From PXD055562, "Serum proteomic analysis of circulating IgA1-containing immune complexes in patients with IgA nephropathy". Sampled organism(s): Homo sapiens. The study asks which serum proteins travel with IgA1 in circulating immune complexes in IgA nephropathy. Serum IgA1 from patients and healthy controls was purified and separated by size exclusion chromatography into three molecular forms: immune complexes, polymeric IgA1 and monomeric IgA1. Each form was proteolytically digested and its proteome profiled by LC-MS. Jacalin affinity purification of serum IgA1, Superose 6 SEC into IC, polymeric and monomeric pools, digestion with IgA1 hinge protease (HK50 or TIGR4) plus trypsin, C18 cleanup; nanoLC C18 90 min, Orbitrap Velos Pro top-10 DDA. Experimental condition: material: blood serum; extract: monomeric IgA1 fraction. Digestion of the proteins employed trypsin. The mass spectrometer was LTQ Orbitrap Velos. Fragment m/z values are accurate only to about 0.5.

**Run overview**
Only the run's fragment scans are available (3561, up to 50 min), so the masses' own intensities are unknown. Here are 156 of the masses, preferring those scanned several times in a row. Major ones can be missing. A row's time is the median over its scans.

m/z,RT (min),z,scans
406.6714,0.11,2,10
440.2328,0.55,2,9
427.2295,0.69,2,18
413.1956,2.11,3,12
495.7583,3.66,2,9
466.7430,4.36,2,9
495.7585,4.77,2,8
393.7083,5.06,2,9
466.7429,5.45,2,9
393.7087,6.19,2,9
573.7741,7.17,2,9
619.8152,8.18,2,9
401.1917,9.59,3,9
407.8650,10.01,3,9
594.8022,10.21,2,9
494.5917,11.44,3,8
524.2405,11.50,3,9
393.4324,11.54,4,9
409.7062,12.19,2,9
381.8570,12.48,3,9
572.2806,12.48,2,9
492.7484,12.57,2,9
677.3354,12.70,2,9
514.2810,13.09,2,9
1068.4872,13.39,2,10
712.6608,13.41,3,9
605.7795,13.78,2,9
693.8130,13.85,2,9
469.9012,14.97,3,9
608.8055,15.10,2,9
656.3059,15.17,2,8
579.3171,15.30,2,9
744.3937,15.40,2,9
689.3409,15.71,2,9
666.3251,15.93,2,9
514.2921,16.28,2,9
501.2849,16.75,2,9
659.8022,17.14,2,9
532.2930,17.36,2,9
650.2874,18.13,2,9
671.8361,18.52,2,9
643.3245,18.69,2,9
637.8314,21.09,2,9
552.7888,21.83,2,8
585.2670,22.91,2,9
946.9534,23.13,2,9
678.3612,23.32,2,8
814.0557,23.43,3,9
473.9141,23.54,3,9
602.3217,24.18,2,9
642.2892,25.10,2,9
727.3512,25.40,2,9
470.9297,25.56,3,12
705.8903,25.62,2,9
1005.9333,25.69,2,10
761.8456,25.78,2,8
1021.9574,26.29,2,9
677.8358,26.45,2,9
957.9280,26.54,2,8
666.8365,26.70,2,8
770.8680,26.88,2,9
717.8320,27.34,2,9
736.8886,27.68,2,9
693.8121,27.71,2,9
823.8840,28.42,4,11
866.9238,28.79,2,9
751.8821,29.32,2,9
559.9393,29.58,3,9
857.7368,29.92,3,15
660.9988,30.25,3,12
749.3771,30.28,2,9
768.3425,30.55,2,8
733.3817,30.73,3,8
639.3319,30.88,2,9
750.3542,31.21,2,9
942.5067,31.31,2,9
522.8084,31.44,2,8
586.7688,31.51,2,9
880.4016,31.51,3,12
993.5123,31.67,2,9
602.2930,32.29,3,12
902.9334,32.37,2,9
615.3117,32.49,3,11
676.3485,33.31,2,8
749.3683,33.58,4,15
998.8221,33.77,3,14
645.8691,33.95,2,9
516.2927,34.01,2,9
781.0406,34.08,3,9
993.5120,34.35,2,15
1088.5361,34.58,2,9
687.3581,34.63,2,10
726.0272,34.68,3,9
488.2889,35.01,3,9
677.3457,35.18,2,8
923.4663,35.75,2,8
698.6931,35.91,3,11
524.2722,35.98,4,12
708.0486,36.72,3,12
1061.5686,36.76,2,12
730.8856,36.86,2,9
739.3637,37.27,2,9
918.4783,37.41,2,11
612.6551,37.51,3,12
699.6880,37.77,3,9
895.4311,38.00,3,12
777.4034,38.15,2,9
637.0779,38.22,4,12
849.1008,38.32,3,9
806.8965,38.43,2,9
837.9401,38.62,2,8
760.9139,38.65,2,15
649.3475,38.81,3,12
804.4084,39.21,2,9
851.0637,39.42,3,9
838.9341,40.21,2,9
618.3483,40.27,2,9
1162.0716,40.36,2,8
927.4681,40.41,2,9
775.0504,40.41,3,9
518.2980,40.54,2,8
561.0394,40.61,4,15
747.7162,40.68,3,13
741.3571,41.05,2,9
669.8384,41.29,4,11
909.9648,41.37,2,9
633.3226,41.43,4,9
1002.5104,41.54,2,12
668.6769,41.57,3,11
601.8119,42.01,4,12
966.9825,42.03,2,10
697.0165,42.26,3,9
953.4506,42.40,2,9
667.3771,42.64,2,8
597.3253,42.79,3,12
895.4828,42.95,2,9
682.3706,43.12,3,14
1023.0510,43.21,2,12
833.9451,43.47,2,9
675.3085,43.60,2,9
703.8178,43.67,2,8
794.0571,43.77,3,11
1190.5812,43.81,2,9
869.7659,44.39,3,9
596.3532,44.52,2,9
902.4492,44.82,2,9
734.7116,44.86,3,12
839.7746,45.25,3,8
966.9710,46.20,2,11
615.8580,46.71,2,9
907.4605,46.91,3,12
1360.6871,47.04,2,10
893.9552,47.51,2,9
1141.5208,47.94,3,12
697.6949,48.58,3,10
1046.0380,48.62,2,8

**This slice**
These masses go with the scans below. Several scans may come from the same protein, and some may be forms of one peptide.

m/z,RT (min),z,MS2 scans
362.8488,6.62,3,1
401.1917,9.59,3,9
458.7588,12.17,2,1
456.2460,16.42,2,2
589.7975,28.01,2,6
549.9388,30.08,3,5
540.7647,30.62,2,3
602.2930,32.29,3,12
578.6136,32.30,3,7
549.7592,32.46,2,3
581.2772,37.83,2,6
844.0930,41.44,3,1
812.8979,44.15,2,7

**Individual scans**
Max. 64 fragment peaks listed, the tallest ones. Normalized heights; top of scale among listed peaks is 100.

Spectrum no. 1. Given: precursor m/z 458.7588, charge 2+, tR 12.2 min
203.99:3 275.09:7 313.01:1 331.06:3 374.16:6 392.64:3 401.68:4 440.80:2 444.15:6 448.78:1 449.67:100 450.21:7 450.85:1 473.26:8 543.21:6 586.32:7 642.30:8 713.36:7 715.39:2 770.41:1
Interpreted peaks: y2 +GK 203.99 | y3 +A 275.09 | y4 +V 374.16 | y5 +V 473.26 | y6 +I 586.32 | y7 +E 715.39 | y8++ +S 401.68 | b4 331.06 | b5 +I 444.15 | b6 +V 543.21 | b7 +V 642.30 | b8 +A 713.36 | b9 +G 770.41 | y8-H2O++ 392.64 | b4-H2O 313.01 | prec-H2O++ 449.67
Interpretation: GGSEIVVAGK [0.99]
Protein: Inter-alpha-trypsin inhibitor heavy chain H2 (ITIH2, P19823)

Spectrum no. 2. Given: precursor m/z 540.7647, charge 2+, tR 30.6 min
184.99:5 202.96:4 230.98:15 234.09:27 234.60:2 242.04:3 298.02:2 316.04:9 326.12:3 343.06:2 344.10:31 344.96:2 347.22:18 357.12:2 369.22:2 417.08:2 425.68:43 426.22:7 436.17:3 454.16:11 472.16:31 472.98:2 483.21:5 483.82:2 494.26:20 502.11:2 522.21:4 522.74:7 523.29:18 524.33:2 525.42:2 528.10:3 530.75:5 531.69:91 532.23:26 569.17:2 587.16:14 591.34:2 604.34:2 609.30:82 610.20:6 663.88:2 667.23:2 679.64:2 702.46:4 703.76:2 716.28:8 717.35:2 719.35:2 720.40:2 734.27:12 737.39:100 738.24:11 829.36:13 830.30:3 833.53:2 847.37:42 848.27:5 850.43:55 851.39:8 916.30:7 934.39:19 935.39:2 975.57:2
Interpreted peaks: y2 +SK 234.09 | y3 +L 347.22 | y4 +F 494.26 | y5 +D 609.30 | y6 +Q 737.39 | y7 +L 850.43 | y7++ 425.68 | y8++ +D 483.21 | b2 +DD 230.98 | b3 +L 344.10 | b4 +Q 472.16 | b5 +D 587.16 | b6 +F 734.27 | b7 +L 847.37 | b8 +S 934.39 | y6-H2O 719.35 | y6-NH3 720.40 | b3-H2O 326.12 | b4-H2O 454.16 | b5-H2O 569.17 | b6-H2O 716.28 | b7-H2O 829.36 | b8-H2O 916.30 | a2 202.96 | a3 316.04 | prec-H2O++ 531.69 | b4 13C 472.98 | y5 13C 610.20 | y6 13C 738.24 | b7 13C 848.27 | y7 13C 851.39 | b8 13C 935.39
Interpretation: DDLQDFLSK [0.99]
Protein: Inter-alpha-trypsin inhibitor heavy chain H2 (ITIH2, P19823)

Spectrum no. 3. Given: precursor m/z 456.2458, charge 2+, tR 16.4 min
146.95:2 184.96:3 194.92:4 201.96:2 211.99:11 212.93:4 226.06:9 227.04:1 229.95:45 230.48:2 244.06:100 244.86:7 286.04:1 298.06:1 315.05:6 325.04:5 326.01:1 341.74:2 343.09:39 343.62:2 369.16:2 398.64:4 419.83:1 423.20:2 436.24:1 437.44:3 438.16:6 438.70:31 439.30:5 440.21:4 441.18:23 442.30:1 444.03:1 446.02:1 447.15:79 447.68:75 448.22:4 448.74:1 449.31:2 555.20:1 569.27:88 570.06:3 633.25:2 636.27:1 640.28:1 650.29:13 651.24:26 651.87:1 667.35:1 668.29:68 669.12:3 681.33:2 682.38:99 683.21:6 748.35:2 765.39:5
Interpreted peaks: y1 +K 146.95 | y2 +P 244.06 | y5 +DPI 569.27 | y6 +L 682.38 | y6++ 341.74 | y7++ +N 398.64 | b2 +DN 229.95 | b3 +L 343.09 | b5 +DP 555.20 | b6 +I 668.29 | b7 +P 765.39 | y2-H2O 226.06 | b2-H2O 211.99 | b3-H2O 325.04 | b4-NH3 441.18 | b6-H2O 650.29 | b6-NH3 651.24 | a2 201.96 | a3 315.05 | prec-H2O++ 447.15 | b4-NH3 13C 442.30 | b6 13C 669.12 | y6 13C 683.21
Interpretation: DNLDPIPK [0.99]
Protein: Inter-alpha-trypsin inhibitor heavy chain H2 (ITIH2, P19823)

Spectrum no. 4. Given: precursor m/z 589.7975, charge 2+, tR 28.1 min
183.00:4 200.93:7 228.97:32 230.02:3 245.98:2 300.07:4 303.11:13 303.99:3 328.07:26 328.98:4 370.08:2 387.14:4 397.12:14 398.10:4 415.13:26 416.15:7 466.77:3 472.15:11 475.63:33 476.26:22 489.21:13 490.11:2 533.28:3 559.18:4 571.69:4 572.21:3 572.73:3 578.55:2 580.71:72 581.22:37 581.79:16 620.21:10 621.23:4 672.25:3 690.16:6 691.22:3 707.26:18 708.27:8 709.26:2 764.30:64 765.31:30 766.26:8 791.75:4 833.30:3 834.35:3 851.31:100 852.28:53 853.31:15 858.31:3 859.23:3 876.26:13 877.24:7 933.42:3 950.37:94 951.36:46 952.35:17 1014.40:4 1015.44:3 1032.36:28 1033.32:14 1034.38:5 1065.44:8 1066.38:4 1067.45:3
Interpreted peaks: y2 +VK 245.98 | y3 +G 303.11 | y4 +W 489.21 | y5 +M 620.21 | y6 +S 707.26 | y7 +G 764.30 | y8 +S 851.31 | y9 +V 950.37 | y9++ 475.63 | y10 +D 1065.44 | y10++ 533.28 | b2 +ID 228.97 | b3 +V 328.07 | b4 +S 415.13 | b5 +G 472.15 | b6 +S 559.18 | b8 +MW 876.26 | b10 +GV 1032.36 | y8-H2O 833.30 | y8-NH3 834.35 | b4-H2O 397.12 | b7-H2O 672.25 | b8-H2O 858.31 | b10-H2O 1014.40 | a2 200.93 | a3 300.07 | a4 387.14 | prec-H2O++ 580.71 | b4 13C 416.15 | y4 13C 490.11 | y5 13C 621.23 | y6 13C 708.27 | y7 13C 765.31 | y8 13C 852.28 | b8 13C 877.24 | y9 13C 951.36 | b10-H2O 13C 1015.44 | b10 13C 1033.32 | y10 13C 1066.38
Interpretation: IDVSGSMWGVK [0.99]
Protein: Inter-alpha-trypsin inhibitor heavy chain H2 (ITIH2, P19823)

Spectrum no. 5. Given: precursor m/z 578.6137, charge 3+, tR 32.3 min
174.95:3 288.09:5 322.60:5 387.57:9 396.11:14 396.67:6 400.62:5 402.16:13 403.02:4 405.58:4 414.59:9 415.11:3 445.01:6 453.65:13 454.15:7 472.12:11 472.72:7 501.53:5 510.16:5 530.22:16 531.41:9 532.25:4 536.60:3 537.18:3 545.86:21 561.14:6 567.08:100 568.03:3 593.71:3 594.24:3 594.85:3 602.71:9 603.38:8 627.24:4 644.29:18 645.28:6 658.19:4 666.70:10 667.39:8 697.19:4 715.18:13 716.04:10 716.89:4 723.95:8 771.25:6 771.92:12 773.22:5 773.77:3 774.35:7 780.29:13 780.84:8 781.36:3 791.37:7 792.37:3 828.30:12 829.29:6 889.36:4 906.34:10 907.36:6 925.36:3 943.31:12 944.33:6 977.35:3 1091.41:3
Interpreted peaks: y1 +R 174.95 | y2 +I 288.09 | y3 +N 402.16 | y4 +Q 530.22 | y5 +N 644.29 | y5++ 322.60 | y6 +F 791.37 | y6++ 396.11 | y7 +D 906.34 | y7++ 453.65 | y8++ +I 510.16 | b6 715.18 | b7 +I 828.30 | b7++ 414.59 | b8 +D 943.31 | b8++ 472.12 | b9++ +F 545.86 | b10++ +N 602.71 | b11++ +Q 666.70 | b12++ +N 723.95 | b13++ +I 780.29 | y5-NH3 627.24 | y6-NH3 774.35 | y7-NH3 889.36 | b6-H2O 697.19 | b8-H2O 925.36 | y3 13C 403.02 | y5 13C 645.28 | y6 13C 792.37 | b7 13C 829.29 | y7 13C 907.36 | b8 13C 944.33
Interpretation: EDHFSVIDFNQNIR [0.99]
Protein: Inter-alpha-trypsin inhibitor heavy chain H2 (ITIH2, P19823)

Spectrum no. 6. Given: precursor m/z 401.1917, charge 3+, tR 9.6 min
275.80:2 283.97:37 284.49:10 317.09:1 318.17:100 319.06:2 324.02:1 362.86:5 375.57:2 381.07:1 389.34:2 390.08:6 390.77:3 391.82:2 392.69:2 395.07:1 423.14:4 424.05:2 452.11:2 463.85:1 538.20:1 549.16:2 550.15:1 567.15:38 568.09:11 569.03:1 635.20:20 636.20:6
Interpreted peaks: y3 +FTR 423.14 | y5 +PD 635.20 | y5++ 318.17 | y9+++ 362.86 | b5 567.15 | b5++ 283.97 | b7++ +PD 390.08 | y3 13C 424.05 | b5 13C 568.09 | y5 13C 636.20
Interpretation: DKHADPDFTR [0.99]
Protein: Inter-alpha-trypsin inhibitor heavy chain H2 (ITIH2, P19823)

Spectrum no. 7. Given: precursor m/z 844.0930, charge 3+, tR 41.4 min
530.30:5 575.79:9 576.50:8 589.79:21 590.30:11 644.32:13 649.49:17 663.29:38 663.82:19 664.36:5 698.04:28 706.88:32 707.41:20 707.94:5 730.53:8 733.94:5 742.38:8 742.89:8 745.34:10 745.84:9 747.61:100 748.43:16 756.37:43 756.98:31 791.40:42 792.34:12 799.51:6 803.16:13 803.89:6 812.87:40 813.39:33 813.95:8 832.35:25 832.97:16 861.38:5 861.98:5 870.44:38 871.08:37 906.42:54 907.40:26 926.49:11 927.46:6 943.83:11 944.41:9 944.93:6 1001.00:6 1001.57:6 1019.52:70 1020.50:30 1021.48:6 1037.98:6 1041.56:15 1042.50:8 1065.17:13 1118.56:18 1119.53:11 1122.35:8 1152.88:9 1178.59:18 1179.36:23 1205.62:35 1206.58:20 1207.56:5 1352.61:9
Against scan 5, this peptide measures about 796.44 Da heavier. Recurring here: that scan's y4, y5, y6 and y7. Shifted by that mass, divided by the ion's charge: scan 5's b7++ to 812.87 (b14++ here), b8++ to 870.44 (b15++ here), b9++ to 943.83 (b16++ here), b10++ to 1001.00 (b17++ here), b11++ to 1065.17 (b18++ here).
Interpreted peaks: y4 530.30 | y5 +N 644.32 | y6 +F 791.40 | y7 +D 906.42 | y8 +I 1019.52 | y9 +V 1118.56 | y10 +S 1205.62 | y11 +F 1352.61 | y12++ +H 745.34 | y13++ +D 803.16 | y17++ 1037.98 | y18+++ +D 730.53 | y19++ +D 1152.88 | b8 926.49 | b9 +D 1041.56 | b10++ +H 589.79 | b11++ +F 663.29 | b12++ +S 706.88 | b13++ +V 756.37 | b14++ +I 812.87 | b15++ +D 870.44 | b16++ +F 943.83 | b17++ +N 1001.00 | b18++ +Q 1065.17 | b12-H2O++ 698.04 | b14-H2O++ 803.89 | b15-H2O++ 861.38 | b10 or b20++ 1178.59 | y6 13C 792.34 | y7 13C 907.40 | b8 13C 927.46 | y8 13C 1020.50 | b9 13C 1042.50 | y9 13C 1119.53 | y10 13C 1206.58
Interpretation: ILDDLRAEDHFSVIDFNQNIR [0.99]
Protein: Inter-alpha-trypsin inhibitor heavy chain H2 (ITIH2, P19823)

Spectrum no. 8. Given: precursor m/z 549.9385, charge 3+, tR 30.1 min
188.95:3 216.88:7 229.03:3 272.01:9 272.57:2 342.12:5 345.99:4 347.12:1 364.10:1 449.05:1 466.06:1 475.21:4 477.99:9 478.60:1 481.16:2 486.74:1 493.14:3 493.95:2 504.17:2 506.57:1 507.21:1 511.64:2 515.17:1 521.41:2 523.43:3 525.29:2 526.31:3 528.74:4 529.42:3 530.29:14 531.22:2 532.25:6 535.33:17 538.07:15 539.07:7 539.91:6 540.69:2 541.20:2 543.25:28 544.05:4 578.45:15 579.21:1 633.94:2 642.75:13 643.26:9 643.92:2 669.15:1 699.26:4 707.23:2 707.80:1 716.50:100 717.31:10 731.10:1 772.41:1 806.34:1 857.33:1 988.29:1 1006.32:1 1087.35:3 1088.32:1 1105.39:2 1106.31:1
Interpreted peaks: y5 543.25 | y5++ 272.01 | y7 +GV 699.26 | y11++ 578.45 | y12++ +E 642.75 | y13++ +F 716.50 | y13+++ 477.99 | b2 +DT 216.88 | b4 +FE 493.14 | b10 1105.39 | y5-H2O 525.29 | y5-NH3 526.31 | y13-H2O++ 707.23 | b3-H2O 345.99 | b5-H2O 532.25 | b10-H2O 1087.35 | a2 188.95 | y5 13C 544.05 | b10-H2O 13C 1088.32 | b10 13C 1106.31
Interpretation: DTFEGHFDGVPVISK [0.99]
Protein: Inter-alpha-trypsin inhibitor heavy chain H2 (ITIH2, P19823)

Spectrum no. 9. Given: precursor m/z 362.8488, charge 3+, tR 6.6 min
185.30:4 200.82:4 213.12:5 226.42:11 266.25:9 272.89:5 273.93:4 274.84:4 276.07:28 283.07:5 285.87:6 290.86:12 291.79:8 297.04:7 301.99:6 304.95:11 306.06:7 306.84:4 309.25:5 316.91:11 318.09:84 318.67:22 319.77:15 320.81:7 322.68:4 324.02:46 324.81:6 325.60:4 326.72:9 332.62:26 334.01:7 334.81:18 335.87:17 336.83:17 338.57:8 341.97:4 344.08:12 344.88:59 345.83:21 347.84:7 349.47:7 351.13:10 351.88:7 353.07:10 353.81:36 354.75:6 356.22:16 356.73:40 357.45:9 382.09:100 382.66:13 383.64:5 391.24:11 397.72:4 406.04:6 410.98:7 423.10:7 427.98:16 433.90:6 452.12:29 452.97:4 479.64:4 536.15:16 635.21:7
Against scan 6, the neutral mass is about 115.03 Da lighter. Shared peaks include that scan's y3, y5 and y5++. Shifted by that mass, divided by the ion's charge: scan 6's b5 to 452.12 (b4 here), b5++ to 226.42 (b4++ here), b7++ to 332.62 (b6++ here).
Interpreted peaks: y2 +TR 276.07 | y3 +F 423.10 | y5 +PD 635.21 | y5++ 318.09 | y8++ +HAD 479.64 | b4 452.12 | b4++ 226.42 | b6++ +PD 332.62 | b2 or b5-H2O++ 266.25 | prec-H2O+++ 356.73 | b4 13C 452.97
Interpretation: KHADPDFTR [0.95]
Protein: Inter-alpha-trypsin inhibitor heavy chain H2 (ITIH2, P19823)

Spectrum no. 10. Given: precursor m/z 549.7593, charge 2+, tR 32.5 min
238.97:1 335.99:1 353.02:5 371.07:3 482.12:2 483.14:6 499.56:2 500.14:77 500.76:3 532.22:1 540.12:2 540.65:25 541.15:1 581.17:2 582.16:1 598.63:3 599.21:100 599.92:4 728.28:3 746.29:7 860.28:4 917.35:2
Interpreted peaks: y2 +GY 238.97 | y5 +VFN 599.21 | b4 371.07 | b7 +EVF 746.29 | b8 +N 860.28 | b9 +G 917.35 | y3-NH3 335.99 | y4 or b5 500.14 | prec-H2O++ 540.65
Interpretation: AGELEVFNGY [0.99]
Protein: Inter-alpha-trypsin inhibitor heavy chain H2 (ITIH2, P19823)

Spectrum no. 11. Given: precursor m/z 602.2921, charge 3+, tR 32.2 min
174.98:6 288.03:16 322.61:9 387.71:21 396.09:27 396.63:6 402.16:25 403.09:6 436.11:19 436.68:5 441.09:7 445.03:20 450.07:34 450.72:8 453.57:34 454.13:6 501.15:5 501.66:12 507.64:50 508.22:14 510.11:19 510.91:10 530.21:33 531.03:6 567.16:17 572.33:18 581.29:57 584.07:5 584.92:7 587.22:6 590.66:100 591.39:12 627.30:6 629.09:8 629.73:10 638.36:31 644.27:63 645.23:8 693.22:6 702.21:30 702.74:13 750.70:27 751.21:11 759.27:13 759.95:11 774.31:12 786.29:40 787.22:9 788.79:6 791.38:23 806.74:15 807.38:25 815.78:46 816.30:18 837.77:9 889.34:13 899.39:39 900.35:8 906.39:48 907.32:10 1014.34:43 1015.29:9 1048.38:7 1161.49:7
Against scan 5, this peptide measures about 71.04 Da heavier. Recurring here: that scan's y4, y5, y5++, y6, y6++, y7, y7++ and y8++. Moved by the same mass, divided by the ion's charge: that scan's b6 to 786.29 (b7 here), b7 to 899.39 (b8 here), b7++ to 450.07 (b8++ here), b8 to 1014.34 (b9 here), b8++ to 507.64 (b9++ here).
Interpreted peaks: y1 +R 174.98 | y3 +NI 402.16 | y4 +Q 530.21 | y5 +N 644.27 | y5++ 322.61 | y6 +F 791.38 | y6++ 396.09 | y7 +D 906.39 | y7++ 453.57 | y8++ +I 510.11 | b7 786.29 | b8 +I 899.39 | b8++ 450.07 | b9 +D 1014.34 | b9++ 507.64 | b10 +F 1161.49 | b10++ 581.29 | b11++ +N 638.36 | b12++ +Q 702.21 | b13++ +N 759.27 | b14++ +I 815.78 | y5-NH3 627.30 | y6-NH3 774.31 | y7-NH3 889.34 | y8-H2O++ 501.15 | b8-H2O++ 441.09 | b10-H2O++ 572.33 | b12-H2O++ 693.22 | a3 or y2 288.03 | b11-NH3++ or b11-H2O++ 629.73 | y3 13C 403.09 | y4 13C 531.03 | y5 13C 645.23 | b7 13C 787.22 | b8 13C 900.35 | y7 13C 907.32 | b9 13C 1015.29
Interpretation: AEDHFSVIDFNQNIR [0.99]
Protein: Inter-alpha-trypsin inhibitor heavy chain H2 (ITIH2, P19823)

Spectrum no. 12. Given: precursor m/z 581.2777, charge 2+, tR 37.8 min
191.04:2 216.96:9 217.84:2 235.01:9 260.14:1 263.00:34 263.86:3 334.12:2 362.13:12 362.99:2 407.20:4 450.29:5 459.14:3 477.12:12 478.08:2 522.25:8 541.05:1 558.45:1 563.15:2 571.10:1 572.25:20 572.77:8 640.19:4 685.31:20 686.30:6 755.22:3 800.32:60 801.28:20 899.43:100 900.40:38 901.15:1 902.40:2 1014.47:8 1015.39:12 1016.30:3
Interpreted peaks: y2 +LK 260.14 | y3 +F 407.20 | y4 +D 522.25 | y5 +Y 685.31 | y6 +D 800.32 | y7 +V 899.43 | y7++ 450.29 | y8 +D 1014.47 | b2 +FD 263.00 | b3 +V 362.13 | b4 +D 477.12 | b5 +Y 640.19 | b6 +D 755.22 | b7 +F 902.40 | b8 +L 1015.39 | b4-H2O 459.14 | a2 235.01 | a3 334.12 | prec-H2O++ 572.25 | b3 13C 362.99 | b4 13C 478.08 | y5 13C 686.30 | y6 13C 801.28 | y7 13C 900.40 | b8 13C 1016.30
Interpretation: FDVDYDFLK [0.99]
Protein: Inter-alpha-trypsin inhibitor heavy chain H2 (ITIH2, P19823)

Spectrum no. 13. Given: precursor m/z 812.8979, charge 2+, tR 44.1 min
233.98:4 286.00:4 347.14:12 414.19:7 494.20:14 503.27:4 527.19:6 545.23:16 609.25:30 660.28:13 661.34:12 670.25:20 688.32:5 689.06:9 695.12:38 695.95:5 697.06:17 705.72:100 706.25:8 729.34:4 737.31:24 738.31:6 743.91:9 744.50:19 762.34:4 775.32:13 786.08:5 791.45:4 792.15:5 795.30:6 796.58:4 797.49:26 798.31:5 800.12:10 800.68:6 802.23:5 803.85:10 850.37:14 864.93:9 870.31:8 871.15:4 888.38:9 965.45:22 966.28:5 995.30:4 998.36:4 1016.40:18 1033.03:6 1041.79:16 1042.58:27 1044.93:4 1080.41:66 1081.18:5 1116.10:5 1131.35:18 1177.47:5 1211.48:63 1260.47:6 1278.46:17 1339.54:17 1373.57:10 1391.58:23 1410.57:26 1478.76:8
Compared with scan 2, this peptide measures about 544.27 Da heavier. Shared peaks include scan 2's y2, y3, y4, y5, y6 and y7. Shifted by that mass: scan 2's b2 to 775.32 (b7 here), b3 to 888.38 (b8 here), b4 to 1016.40 (b9 here), b5 to 1131.35 (b10 here), b6 to 1278.46 (b11 here).
Interpreted peaks: y2 +SK 233.98 | y3 +L 347.14 | y4 +F 494.20 | y5 +D 609.25 | y6 +Q 737.31 | y7 +L 850.37 | y8 +D 965.45 | y9 +D 1080.41 | y10 +M 1211.48 | y11 +Q 1339.54 | y11++ 670.25 | y12 +A 1410.57 | y12++ 705.72 | y13++ +L 762.34 | b3 +TLA 286.00 | b4 +Q 414.19 | b5 +M 545.23 | b6 +D 660.28 | b7 +D 775.32 | b8 +L 888.38 | b9 +Q 1016.40 | b10 +D 1131.35 | b11 +F 1278.46 | b12 +L 1391.58 | b13 +S 1478.76 | b5-H2O 527.19 | b8-H2O 870.31 | b9-H2O 998.36 | b11-H2O 1260.47 | b12-H2O 1373.57 | prec-H2O++ 803.85 | y6 13C 738.31 | b8-H2O 13C 871.15 | y8 13C 966.28
Interpretation: TLAQMDDLQDFLSK [0.99]
Protein: Inter-alpha-trypsin inhibitor heavy chain H2 (ITIH2, P19823)

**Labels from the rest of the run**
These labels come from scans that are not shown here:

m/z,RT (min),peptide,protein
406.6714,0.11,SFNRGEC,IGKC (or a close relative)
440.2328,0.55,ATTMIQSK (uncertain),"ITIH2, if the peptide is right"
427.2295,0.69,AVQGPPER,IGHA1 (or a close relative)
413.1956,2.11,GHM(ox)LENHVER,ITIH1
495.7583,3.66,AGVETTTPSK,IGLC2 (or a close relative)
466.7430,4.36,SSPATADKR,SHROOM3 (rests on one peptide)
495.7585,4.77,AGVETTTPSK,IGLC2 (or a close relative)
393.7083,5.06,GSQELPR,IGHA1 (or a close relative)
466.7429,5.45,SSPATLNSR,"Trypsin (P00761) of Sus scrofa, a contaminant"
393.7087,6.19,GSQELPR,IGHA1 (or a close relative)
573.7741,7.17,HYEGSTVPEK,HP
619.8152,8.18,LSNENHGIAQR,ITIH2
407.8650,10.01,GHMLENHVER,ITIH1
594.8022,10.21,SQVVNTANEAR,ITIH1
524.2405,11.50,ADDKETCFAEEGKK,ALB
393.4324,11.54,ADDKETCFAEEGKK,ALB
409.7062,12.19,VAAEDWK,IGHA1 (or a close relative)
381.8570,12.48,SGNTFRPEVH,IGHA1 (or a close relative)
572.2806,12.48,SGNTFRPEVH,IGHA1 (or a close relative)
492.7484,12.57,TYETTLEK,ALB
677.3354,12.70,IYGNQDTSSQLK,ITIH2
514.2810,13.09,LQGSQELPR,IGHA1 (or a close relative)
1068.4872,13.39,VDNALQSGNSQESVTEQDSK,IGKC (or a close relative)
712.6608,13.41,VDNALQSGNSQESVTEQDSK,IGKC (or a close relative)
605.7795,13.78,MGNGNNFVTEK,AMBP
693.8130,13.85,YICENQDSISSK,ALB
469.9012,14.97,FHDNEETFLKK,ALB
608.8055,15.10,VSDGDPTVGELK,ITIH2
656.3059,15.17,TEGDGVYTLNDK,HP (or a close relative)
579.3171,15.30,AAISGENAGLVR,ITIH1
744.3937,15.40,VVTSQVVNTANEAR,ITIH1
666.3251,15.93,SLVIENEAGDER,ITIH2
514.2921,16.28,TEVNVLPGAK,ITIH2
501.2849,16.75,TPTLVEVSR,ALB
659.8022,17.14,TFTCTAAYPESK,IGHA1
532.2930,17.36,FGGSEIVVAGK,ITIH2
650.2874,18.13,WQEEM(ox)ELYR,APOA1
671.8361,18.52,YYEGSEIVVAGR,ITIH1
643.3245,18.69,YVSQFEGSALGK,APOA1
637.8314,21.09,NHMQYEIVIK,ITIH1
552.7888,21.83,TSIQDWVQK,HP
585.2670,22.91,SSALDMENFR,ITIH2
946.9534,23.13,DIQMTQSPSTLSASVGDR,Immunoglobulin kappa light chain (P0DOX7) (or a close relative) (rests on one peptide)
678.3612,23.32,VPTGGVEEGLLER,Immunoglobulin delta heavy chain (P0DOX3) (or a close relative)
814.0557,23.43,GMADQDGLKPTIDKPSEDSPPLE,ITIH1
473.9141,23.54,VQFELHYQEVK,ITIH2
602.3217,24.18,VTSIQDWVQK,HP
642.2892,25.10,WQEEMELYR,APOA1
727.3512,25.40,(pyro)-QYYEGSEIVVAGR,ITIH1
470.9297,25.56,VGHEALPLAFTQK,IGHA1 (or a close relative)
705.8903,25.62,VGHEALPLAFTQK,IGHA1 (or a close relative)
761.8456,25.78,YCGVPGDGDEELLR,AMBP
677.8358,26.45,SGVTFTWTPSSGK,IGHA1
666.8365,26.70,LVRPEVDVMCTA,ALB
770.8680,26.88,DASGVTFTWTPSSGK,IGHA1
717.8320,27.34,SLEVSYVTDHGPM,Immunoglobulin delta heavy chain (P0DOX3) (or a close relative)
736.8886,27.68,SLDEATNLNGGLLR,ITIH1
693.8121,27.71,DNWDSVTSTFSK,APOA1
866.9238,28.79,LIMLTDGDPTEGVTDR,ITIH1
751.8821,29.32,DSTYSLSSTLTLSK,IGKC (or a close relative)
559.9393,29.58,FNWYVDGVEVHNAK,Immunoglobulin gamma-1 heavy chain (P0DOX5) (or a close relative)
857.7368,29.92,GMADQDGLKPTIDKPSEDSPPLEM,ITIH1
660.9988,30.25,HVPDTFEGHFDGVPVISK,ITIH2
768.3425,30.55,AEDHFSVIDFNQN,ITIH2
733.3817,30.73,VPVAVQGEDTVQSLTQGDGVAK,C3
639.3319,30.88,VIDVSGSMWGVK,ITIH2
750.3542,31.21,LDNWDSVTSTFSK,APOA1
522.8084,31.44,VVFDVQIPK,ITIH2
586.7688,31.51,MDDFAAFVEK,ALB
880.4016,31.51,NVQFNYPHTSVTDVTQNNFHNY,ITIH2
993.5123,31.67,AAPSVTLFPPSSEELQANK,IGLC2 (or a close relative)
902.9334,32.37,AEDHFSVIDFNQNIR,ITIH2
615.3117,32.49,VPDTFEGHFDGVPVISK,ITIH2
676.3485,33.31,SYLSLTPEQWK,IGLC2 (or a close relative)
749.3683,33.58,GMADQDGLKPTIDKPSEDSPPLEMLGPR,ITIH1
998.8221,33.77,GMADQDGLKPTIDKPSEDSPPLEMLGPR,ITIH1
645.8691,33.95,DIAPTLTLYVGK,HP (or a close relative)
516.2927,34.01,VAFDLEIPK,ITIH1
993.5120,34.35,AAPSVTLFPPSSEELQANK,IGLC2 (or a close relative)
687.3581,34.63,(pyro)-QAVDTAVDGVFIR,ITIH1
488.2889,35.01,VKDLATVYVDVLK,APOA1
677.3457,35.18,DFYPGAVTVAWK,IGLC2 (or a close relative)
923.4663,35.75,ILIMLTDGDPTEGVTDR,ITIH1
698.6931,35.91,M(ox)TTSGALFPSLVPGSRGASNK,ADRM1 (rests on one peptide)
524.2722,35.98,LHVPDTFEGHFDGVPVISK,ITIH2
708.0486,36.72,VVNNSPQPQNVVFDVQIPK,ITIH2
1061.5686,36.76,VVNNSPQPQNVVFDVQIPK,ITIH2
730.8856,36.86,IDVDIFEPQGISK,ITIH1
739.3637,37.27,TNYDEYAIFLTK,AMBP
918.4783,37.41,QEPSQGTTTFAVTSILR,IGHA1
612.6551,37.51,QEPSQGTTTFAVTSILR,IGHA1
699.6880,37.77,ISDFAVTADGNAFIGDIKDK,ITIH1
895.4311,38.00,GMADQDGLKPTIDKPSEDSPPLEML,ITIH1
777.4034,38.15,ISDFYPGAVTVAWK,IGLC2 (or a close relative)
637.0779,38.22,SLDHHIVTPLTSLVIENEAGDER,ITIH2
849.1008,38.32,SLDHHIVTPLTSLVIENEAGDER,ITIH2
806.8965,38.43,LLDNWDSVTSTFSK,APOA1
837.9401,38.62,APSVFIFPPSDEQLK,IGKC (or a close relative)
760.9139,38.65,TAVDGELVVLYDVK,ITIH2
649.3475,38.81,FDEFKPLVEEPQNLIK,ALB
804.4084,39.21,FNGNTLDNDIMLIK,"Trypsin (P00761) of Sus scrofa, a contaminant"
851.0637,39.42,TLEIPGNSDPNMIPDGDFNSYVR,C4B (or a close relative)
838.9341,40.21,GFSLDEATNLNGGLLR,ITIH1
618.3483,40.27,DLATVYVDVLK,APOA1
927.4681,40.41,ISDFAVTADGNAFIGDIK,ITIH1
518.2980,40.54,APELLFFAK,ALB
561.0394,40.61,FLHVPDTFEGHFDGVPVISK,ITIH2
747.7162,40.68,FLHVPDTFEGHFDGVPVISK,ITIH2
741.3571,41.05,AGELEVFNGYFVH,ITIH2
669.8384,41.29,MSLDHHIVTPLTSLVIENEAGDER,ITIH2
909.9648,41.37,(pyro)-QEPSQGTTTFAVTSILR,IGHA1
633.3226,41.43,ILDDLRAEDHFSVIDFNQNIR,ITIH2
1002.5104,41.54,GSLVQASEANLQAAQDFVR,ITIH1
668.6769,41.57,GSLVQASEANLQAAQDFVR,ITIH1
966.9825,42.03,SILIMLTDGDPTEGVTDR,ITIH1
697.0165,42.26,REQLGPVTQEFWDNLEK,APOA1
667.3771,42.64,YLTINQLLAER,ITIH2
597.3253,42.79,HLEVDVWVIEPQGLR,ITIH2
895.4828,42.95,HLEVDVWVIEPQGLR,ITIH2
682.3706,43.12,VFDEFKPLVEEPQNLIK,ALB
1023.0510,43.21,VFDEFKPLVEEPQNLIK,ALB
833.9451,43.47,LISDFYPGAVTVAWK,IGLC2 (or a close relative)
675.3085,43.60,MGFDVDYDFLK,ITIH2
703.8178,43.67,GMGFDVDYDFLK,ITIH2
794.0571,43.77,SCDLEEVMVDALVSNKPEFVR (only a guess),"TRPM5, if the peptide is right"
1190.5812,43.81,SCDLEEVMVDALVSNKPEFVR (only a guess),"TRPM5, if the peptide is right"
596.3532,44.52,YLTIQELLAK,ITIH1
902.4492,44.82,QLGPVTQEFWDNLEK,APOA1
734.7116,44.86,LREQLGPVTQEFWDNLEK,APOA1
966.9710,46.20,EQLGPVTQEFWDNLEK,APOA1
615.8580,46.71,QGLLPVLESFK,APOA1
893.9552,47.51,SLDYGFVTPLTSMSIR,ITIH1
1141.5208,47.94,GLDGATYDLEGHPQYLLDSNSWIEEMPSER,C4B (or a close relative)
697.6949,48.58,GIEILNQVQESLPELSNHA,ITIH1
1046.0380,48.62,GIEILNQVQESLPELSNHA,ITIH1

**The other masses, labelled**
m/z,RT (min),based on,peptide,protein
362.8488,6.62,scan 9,KHADPDFTR,ITIH2
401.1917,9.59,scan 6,DKHADPDFTR,ITIH2
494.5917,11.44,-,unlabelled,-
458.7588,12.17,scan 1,GGSEIVVAGK,ITIH2
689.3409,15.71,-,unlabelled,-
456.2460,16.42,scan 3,DNLDPIPK,ITIH2
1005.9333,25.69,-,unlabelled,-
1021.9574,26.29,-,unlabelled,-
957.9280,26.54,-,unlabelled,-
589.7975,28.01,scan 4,IDVSGSMWGVK,ITIH2
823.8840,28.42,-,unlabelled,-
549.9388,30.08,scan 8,DTFEGHFDGVPVISK,ITIH2
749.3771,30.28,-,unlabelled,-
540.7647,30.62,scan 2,DDLQDFLSK,ITIH2
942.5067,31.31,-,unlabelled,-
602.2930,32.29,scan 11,AEDHFSVIDFNQNIR,ITIH2
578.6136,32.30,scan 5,EDHFSVIDFNQNIR,ITIH2
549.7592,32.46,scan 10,AGELEVFNGY,ITIH2
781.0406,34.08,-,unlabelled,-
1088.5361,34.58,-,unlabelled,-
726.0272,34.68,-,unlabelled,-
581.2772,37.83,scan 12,FDVDYDFLK,ITIH2
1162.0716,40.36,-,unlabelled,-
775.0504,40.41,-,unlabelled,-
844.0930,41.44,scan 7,ILDDLRAEDHFSVIDFNQNIR,ITIH2
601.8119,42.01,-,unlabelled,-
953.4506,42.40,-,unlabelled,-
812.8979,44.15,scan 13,TLAQMDDLQDFLSK,ITIH2
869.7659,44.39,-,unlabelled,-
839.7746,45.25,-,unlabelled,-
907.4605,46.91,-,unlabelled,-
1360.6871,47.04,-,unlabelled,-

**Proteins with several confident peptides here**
- Scans 1, 2, 3, 4, 5, 6, 7, 8, 9, 10, 11, 12 and 13: 13 peptides of Inter-alpha-trypsin inhibitor heavy chain H2 (ITIH2, P19823). These scans cover residues 228-242, 285-294, 302-309, 315-325, 336-356, 455-463, 523-532 and 558-581 of its 946 residues.